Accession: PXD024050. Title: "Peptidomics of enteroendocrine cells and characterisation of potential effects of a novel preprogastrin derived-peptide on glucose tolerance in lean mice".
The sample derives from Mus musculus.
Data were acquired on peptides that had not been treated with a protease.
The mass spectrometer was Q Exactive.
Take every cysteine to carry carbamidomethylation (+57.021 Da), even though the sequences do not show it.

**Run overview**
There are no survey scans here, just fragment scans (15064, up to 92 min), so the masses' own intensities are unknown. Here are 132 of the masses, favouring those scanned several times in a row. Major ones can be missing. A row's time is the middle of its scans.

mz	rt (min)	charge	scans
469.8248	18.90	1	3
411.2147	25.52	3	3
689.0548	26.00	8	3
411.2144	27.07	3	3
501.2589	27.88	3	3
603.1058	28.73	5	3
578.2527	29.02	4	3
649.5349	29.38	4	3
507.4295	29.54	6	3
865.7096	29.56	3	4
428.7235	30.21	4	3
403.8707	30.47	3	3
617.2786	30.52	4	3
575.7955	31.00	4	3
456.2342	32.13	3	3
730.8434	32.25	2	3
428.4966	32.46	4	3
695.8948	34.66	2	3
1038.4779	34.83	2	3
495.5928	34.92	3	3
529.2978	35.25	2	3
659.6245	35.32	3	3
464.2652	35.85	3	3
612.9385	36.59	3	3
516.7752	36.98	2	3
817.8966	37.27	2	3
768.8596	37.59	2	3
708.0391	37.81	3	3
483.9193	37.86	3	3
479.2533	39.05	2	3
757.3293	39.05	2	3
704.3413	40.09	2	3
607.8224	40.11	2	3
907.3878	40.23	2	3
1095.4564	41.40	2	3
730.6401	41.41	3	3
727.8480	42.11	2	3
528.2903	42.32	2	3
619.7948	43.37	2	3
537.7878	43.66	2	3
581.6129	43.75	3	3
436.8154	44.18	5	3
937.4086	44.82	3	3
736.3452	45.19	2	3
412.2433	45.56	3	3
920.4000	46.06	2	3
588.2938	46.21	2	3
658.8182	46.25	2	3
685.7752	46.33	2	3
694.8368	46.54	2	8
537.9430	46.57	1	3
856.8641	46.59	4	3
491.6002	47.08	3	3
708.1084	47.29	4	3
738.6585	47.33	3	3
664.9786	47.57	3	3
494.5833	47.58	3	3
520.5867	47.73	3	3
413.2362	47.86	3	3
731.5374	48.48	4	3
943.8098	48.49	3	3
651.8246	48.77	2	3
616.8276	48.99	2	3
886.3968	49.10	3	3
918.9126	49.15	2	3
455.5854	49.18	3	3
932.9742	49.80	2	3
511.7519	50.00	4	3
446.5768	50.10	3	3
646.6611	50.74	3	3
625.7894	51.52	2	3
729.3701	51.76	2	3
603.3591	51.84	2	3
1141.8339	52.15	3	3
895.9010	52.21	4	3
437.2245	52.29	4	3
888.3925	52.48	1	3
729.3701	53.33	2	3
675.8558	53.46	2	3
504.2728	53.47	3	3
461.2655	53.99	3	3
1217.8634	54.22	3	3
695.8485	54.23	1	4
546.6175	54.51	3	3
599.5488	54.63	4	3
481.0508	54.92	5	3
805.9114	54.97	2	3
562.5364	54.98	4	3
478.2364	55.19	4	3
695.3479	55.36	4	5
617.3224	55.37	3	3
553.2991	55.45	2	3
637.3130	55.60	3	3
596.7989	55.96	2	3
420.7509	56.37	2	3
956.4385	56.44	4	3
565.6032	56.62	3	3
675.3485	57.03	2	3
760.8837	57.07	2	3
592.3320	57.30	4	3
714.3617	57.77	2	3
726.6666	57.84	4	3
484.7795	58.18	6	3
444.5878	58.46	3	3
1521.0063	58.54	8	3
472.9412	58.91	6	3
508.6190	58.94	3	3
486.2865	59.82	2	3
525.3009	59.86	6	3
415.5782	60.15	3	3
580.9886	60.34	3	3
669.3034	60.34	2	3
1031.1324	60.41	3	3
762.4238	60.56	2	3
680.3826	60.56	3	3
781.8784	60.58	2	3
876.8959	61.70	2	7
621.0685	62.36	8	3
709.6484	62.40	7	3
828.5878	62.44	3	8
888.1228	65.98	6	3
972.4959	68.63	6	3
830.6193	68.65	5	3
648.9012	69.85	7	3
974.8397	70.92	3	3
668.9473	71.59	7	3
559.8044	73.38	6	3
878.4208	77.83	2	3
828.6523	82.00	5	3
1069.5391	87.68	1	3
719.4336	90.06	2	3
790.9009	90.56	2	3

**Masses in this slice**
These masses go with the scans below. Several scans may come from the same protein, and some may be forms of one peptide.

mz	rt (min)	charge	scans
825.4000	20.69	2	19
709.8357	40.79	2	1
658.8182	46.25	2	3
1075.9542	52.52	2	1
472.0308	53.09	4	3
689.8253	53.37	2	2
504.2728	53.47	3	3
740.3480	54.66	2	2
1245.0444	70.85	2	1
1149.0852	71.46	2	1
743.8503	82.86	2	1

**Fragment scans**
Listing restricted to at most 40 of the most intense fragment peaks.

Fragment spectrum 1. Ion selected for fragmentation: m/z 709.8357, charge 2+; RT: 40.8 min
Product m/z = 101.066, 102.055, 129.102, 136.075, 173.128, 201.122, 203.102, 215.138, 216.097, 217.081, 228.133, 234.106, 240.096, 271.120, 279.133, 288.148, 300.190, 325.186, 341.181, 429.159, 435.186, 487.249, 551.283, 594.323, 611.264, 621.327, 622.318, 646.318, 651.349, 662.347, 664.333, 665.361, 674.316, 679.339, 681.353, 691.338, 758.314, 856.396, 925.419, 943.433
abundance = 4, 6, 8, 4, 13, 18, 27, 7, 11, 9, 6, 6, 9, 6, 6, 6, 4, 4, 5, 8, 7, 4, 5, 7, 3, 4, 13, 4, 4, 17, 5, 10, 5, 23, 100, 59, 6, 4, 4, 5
Peptide call: TVVQPTDDSLEQS
Reliability: probable, 90%
Also possible: none
From: FERM domain-containing protein 8 (Frmd8, Q3UFK8)
Fragment ions:
- b2, 201.122
- a2, 173.128
- y2-H2O, 216.097
- y2-NH3, 217.081
- imm(E), 102.055
- y2, 234.106
- b9, 943.433
- b3, 300.190
- b9-H2O, 925.419
- b8, 856.396

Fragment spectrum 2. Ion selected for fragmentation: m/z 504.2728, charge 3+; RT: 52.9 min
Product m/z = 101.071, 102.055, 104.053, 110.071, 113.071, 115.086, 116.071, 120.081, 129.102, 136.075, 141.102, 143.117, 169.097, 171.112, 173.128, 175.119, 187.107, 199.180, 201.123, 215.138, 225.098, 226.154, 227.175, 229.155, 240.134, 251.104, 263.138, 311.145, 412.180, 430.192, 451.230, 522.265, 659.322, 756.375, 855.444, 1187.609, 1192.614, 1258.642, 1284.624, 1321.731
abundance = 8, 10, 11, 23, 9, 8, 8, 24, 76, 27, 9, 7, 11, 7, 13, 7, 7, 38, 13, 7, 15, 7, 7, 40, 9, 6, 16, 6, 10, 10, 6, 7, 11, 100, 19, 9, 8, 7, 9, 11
Peptide call: IIGGDTVVPHSRPY
Reliability: probable, 90%
Also possible: none
From: Granzyme A (Gzma, P11032)
Fragment ions:
- y6, 756.375
- a2, 199.180
- imm(Y), 136.075
- imm(H), 110.071
- y7, 855.444
- y5, 659.322
- y12, 1284.624
- b2, 227.175
- y4, 522.265

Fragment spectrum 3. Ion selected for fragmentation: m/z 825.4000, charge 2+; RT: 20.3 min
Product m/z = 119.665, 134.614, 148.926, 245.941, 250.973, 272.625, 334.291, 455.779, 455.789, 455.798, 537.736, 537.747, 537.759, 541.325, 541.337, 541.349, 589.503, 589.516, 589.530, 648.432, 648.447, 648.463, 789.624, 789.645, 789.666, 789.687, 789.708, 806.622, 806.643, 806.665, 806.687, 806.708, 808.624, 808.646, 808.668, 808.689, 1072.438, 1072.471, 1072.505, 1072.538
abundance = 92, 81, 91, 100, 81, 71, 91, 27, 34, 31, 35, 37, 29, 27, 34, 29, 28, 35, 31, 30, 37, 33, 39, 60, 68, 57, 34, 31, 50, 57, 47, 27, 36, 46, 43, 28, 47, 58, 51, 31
Peptide call: none found

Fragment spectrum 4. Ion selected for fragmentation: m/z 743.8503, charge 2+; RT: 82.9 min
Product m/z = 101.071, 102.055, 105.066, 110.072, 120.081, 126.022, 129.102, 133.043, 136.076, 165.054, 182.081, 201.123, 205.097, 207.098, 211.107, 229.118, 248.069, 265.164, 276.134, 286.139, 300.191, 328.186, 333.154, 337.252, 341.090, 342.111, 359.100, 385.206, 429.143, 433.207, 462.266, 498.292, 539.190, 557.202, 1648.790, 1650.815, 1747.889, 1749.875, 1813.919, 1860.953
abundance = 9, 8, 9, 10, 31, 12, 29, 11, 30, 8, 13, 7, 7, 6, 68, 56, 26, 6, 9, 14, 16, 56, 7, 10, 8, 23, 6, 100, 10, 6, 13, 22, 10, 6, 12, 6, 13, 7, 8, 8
Peptide call: (+42.01)-SVVGIDLGFQSCY
Reliability: confident, 99%
Also possible: none
From: Heat shock 70 kDa protein 4 (Hspa4, Q61316)
Fragment ions:
- b4, 385.206
- b2-H2O, 211.107
- b2, 229.118
- b3, 328.186
- imm(F), 120.081
- imm(Y), 136.076
- internal SC, 248.069
- y2, 342.111
- b5, 498.292
- a3, 300.191
- internal GID, 286.139
- y1, 182.081
- imm(C(cam)), 133.043
- y3, 429.143
- y4-H2O, 539.190
- imm(Q), 101.071
- internal FQ, 276.134
- a1, 102.055
- internal GF, 205.097
- a2, 201.123
- internal GFQ, 333.154
- y4, 557.202
- internal DLGF, 433.207

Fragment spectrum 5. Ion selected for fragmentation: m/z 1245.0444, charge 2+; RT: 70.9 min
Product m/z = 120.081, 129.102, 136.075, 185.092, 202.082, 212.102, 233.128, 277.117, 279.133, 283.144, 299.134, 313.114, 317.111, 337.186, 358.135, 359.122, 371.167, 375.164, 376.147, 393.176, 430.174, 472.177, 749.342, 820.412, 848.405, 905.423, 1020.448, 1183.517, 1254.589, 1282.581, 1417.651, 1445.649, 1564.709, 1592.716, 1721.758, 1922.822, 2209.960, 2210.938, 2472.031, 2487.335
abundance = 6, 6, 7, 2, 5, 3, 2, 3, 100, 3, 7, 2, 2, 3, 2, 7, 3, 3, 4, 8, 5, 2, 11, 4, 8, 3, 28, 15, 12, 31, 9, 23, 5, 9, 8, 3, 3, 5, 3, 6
Peptide call: (+42.01)-AANMYRVGDYVYFENSSSNPY
Reliability: confident, 99%
Also possible: none
From: Metastasis-associated protein MTA1 (Mta1, Q8K4B0) (or a close relative)
Fragment ions:
- y2, 279.133
- b11, 1282.581
- b9, 1020.448
- b12, 1445.649
- b10, 1183.517
- a11, 1254.589
- b6, 749.342
- b13, 1592.716
- a12, 1417.651
- b14, 1721.758
- y3, 393.176
- b7, 848.405
- imm(Y), 136.075
- b3, 299.134
- imm(F), 120.081
- b19, 2210.938
- internal NS, 202.082
- b4, 430.174
- y3-NH3, 376.147
- a7, 820.412
- b8, 905.423
- internal FE, 277.117
- y3-H2O, 375.164
- b16, 1922.822
- internal NP, 212.102
- b2, 185.092

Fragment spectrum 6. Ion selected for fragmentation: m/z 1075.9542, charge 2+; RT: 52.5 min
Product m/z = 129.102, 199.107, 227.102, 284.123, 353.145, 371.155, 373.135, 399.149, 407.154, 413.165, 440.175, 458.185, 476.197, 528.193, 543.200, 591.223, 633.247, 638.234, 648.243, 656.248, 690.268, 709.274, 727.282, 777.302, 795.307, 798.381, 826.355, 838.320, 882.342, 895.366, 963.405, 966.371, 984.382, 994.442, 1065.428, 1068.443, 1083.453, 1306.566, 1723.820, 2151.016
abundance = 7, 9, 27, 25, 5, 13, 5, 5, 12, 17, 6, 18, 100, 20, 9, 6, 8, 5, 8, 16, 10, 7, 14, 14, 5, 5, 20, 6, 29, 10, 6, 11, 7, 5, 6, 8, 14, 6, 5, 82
Peptide call: EQPGEEDQAVSVSFGDPEGSS
Reliability: likely, 80%
Also possible: EQPGEDEQAVSVSFGDPEGSS (unlikely, 10%)
From: Alpha-defensin 9 (Defa9, P50707), if the peptide is right
Fragment ions (top candidate):
- y5, 476.197
- y9, 882.342
- internal PGE, 284.123
- internal PGEED, 528.193
- y5-H2O, 458.185
- internal PGEE, 413.165
- internal PGEEDQ, 656.248
- b10, 1083.453
- y8-H2O, 777.302
- internal PEGS, 371.155
- internal SFGD, 407.154
- b9-H2O, 966.371
- y7, 648.243
- y11, 1068.443
- b9, 984.382
- y6, 591.223
- y10-H2O, 963.405
- y8, 795.307
- internal GDPE, 399.149
- internal EDQ, 373.135

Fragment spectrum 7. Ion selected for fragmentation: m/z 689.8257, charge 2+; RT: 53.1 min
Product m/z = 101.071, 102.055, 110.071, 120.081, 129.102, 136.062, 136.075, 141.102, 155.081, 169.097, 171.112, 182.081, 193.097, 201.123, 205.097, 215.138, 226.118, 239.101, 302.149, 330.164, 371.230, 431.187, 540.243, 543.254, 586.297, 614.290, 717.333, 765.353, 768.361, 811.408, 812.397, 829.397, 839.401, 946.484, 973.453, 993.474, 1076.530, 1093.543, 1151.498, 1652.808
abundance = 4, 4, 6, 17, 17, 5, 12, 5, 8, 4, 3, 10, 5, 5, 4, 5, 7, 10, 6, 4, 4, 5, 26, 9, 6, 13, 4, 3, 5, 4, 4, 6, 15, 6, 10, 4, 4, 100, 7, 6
Peptide call: APPYGQPQPGFGY
Reliability: confident, 99%
Also possible: none
From: Clathrin heavy chain 1 (Cltc, Q68FD5)
Fragment ions:
- y5, 540.243
- imm(F), 120.081
- b8, 839.401
- b6, 614.290
- imm(Y), 136.075
- y2, 239.101
- y1, 182.081
- internal PPYGQ, 543.254
- a6, 586.297
- internal PGF, 302.149
- a2, 141.102
- b10, 993.474
- b2, 169.097
- a8, 811.408
- imm(Q), 101.071
- y7, 765.353

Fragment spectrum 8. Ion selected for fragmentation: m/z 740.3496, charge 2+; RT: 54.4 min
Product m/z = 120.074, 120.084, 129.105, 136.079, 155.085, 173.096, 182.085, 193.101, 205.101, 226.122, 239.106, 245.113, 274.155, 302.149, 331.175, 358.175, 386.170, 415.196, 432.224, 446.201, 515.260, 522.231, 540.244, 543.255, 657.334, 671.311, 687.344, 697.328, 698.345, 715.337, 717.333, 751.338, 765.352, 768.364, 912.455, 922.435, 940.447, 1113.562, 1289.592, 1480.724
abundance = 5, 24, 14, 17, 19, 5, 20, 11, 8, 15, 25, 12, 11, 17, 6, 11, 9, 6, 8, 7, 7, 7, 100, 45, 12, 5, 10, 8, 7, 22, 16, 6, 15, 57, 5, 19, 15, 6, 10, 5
Against scan 7, this peptide measures about 101.05 Da heavier. The peaks in common include scan 7's y5 and y7. Moved by the same mass: scan 7's b6 to 715.337 (b7 here), b8 to 940.447 (b9 here).
Peptide call: TAPPYGQPQPGFGY
Reliability: probable, 90%
Also possible: none
From: Clathrin heavy chain 1 (Cltc, Q68FD5)
Fragment ions:
- y5, 540.244
- internal PPYGQ, 543.255
- b7, 715.337
- b9-H2O, 922.435
- internal PGF, 302.149
- y7, 765.352
- b9, 940.447
- internal PPY, 358.175
- a7, 687.344
- y3, 386.170
- b7-H2O, 697.328
- internal PYGQ, 446.201
- internal PPYG, 415.196
- internal PYGQPQ, 671.311
- a9, 912.455

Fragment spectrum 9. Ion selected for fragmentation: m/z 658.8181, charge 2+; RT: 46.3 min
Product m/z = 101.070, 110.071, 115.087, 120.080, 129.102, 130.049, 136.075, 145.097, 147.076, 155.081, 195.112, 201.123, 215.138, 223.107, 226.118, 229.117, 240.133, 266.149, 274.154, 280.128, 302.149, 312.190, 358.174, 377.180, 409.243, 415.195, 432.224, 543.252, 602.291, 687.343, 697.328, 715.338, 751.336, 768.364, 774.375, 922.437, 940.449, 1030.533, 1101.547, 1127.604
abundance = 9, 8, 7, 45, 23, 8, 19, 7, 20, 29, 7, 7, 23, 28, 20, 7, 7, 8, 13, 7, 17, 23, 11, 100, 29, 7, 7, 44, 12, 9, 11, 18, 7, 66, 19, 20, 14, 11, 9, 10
Compared with scan 8, this peptide measures about 163.06 Da lighter. Recurring here: that scan's b7 and b9. Shifted by that mass: scan 8's y3 to 223.107 (y2 here), y5 to 377.180 (y4 here), y7 to 602.291 (y6 here).
Peptide call: TAPPYGQPQPGFG
Reliability: probable, 90%
Also possible: none
From: Clathrin heavy chain 1 (Cltc, Q68FD5)
Fragment ions:
- y4, 377.180
- imm(F), 120.080
- internal PPYGQ, 543.252
- b2-H2O, 155.081
- y2, 223.107
- b9-H2O, 922.437
- internal QP, 226.118
- imm(Y), 136.075
- b7, 715.338
- internal PGF, 302.149
- b9, 940.449
- y6, 602.291
- internal PPY, 358.174
- b7-H2O, 697.328
- a7, 687.343
- imm(Q), 101.070
- internal APP, 266.149
- y3, 280.128
- a2, 145.097
- internal PPYG, 415.195
- internal PP, 195.112

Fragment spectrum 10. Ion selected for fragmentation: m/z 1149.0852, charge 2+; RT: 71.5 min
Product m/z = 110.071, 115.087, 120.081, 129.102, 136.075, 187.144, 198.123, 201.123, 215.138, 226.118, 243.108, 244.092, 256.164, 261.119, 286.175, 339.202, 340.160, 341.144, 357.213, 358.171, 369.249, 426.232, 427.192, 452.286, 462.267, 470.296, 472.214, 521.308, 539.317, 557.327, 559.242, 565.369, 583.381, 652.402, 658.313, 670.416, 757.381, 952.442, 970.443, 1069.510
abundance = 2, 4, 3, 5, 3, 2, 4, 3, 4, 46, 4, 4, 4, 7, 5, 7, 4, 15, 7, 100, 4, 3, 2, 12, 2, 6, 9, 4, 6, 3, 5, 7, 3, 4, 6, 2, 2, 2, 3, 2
Peptide call: TIAALLSPYSYSTTAVVSNPQN
Reliability: confident, 99%
Also possible: none
From: Transthyretin (Ttr, P07309)
Fragment ions:
- y3, 358.171
- internal PQ, 226.118
- y3-NH3, 341.144
- b5-H2O, 452.286
- y4, 472.214
- y2, 261.119
- b4-H2O, 339.202
- b6-H2O, 565.369
- b4, 357.213
- y6, 658.313
- b5, 470.296
- y5, 559.242
- b3, 286.175
- y2-NH3, 244.092
- y3-H2O, 340.160
- y2-H2O, 243.108
- b7-H2O, 652.402
- internal PQ-CO, 198.123
- internal IAAL, 369.249
- internal IAA, 256.164
- b2, 215.138
- internal LS, 201.123
- b6, 583.381
- imm(Y), 136.075
- b7, 670.416
- a2, 187.144
- internal SNPQ, 427.192
- y7, 757.381

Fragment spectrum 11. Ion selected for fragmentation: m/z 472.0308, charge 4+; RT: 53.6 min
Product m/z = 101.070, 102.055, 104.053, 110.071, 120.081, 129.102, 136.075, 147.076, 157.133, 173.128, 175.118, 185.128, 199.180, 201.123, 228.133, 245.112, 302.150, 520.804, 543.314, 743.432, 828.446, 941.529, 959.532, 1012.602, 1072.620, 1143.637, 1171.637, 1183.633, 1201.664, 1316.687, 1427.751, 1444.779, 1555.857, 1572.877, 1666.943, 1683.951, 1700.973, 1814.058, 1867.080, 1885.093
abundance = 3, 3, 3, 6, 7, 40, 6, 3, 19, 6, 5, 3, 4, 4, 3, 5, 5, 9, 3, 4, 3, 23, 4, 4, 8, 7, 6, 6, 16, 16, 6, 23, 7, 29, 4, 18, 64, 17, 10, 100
Peptide call: AIKKKDELERVAKSNR
Reliability: confident, 99%
Also possible: none
From: Small ribosomal subunit protein uS7 (Rps5, P97461)
Fragment ions:
- precursor, 1885.093
- y14, 1700.973
- y13, 1572.877
- y8-H2O, 941.529
- y12, 1444.779
- a2, 157.133
- y14-NH3, 1683.951
- y15, 1814.058
- y11, 1316.687
- y10, 1201.664
- y9, 1072.620
- y13-NH3, 1555.857
- y12-NH3, 1427.751
- y1, 175.118
- y8, 959.532
- imm(E), 102.055
- b2, 185.128

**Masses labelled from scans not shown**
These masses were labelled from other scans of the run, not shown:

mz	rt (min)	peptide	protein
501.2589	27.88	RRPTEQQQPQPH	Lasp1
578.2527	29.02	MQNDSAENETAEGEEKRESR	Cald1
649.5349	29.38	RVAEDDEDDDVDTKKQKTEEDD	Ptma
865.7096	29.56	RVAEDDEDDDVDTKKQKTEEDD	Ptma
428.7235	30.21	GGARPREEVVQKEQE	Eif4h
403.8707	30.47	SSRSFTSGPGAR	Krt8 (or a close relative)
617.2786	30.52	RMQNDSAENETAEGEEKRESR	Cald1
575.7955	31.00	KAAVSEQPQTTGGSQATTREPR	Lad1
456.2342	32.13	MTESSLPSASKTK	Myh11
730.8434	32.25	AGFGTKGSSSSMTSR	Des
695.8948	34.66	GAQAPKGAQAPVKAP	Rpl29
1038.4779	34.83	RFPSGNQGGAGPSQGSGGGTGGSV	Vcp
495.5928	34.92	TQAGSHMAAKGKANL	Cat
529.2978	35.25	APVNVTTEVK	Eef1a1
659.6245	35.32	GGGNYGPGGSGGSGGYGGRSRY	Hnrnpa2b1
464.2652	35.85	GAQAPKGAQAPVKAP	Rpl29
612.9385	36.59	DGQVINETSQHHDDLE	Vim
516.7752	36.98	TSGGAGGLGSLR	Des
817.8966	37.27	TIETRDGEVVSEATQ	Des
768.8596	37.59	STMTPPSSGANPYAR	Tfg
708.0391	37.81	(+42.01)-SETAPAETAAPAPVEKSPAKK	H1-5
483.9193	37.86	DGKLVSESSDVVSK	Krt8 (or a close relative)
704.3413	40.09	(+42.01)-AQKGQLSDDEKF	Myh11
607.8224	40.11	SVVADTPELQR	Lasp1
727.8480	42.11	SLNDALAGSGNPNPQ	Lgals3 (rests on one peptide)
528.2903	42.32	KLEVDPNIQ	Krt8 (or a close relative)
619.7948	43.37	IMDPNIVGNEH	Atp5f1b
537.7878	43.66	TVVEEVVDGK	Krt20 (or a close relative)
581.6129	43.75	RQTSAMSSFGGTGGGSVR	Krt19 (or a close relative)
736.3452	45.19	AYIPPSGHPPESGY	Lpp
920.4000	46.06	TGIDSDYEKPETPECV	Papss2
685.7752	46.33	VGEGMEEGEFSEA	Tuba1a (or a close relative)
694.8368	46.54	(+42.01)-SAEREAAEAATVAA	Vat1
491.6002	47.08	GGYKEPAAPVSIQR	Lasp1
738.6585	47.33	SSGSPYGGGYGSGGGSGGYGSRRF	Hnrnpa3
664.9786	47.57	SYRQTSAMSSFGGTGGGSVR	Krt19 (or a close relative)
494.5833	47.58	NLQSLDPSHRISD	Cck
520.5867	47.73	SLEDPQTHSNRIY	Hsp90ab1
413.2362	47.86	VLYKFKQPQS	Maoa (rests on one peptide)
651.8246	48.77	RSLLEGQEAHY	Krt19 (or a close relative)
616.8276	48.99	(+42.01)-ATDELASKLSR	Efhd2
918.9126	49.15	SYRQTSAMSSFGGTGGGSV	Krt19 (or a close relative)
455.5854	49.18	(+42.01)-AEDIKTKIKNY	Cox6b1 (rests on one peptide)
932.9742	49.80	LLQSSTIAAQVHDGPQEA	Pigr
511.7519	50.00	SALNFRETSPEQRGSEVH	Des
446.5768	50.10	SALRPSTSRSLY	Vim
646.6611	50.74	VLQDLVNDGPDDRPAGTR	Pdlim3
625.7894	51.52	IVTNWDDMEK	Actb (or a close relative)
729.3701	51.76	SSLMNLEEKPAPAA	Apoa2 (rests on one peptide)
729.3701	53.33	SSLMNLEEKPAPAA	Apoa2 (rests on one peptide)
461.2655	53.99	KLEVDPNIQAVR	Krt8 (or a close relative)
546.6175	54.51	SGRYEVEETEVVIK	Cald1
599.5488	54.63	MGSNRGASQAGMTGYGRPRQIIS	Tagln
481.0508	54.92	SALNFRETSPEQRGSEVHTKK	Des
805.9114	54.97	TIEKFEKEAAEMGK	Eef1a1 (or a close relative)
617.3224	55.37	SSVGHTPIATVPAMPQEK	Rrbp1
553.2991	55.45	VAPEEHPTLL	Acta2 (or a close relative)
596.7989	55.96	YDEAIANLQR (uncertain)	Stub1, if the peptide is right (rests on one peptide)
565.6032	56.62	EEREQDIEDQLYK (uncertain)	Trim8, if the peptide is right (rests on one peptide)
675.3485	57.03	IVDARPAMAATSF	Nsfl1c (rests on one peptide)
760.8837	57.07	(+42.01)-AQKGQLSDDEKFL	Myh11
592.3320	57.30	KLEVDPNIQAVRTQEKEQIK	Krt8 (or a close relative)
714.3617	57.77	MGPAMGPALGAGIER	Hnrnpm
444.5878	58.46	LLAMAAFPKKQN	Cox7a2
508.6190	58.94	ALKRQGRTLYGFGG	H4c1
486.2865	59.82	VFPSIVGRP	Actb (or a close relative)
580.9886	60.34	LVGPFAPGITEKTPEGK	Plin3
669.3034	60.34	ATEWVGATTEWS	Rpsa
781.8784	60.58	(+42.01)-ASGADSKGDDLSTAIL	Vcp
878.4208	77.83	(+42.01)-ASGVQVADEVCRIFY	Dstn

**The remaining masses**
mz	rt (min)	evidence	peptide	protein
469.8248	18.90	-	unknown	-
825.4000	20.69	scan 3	unknown	-
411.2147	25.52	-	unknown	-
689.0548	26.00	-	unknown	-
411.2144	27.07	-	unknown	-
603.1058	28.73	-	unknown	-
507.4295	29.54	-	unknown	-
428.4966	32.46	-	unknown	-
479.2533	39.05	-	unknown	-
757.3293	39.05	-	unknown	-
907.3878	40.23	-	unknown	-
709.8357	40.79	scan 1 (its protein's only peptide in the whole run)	TVVQPTDDSLEQS	Frmd8 (rests on one peptide)
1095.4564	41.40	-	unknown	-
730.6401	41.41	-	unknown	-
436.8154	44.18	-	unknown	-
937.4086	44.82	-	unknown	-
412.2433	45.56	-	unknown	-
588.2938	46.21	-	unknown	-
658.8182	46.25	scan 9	TAPPYGQPQPGFG	Cltc
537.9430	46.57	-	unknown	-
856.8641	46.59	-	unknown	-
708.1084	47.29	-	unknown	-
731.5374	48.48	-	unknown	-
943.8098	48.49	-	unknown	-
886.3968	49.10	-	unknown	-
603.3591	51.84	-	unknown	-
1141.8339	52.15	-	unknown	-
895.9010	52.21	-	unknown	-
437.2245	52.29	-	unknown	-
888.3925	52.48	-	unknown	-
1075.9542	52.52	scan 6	EQPGEEDQAVSVSFGDPEGSS (uncertain)	Defa9, if the peptide is right
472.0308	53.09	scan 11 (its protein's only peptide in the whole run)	AIKKKDELERVAKSNR	Rps5 (rests on one peptide)
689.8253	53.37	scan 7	APPYGQPQPGFGY	Cltc
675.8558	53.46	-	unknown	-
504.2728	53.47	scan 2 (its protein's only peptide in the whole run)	IIGGDTVVPHSRPY	Gzma (rests on one peptide)
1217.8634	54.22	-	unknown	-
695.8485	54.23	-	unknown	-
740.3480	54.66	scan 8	TAPPYGQPQPGFGY	Cltc
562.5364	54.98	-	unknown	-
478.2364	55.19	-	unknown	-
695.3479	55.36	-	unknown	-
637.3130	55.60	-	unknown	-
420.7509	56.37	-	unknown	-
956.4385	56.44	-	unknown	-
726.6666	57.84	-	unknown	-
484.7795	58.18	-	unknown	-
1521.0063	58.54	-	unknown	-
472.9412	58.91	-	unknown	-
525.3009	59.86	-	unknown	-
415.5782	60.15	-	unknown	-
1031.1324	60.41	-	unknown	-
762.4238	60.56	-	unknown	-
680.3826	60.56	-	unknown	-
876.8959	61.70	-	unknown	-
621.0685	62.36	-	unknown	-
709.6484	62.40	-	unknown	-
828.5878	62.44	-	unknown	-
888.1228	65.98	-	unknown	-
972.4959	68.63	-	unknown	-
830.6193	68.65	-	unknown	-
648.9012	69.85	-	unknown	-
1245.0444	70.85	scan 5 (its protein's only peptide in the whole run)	(+42.01)-AANMYRVGDYVYFENSSSNPY	Mta1 (or a close relative) (rests on one peptide)
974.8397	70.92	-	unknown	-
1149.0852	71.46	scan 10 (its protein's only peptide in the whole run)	TIAALLSPYSYSTTAVVSNPQN	Ttr (rests on one peptide)
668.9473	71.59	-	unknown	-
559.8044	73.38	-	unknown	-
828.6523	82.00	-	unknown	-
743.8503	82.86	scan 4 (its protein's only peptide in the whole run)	(+42.01)-SVVGIDLGFQSCY	Hspa4 (rests on one peptide)
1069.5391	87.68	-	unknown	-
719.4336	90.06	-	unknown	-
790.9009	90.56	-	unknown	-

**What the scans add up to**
- Scans 7, 8 and 9: 3 peptides of Clathrin heavy chain 1 (Cltc, Q68FD5). These scans cover residues 1660-1673 of its 1675 residues.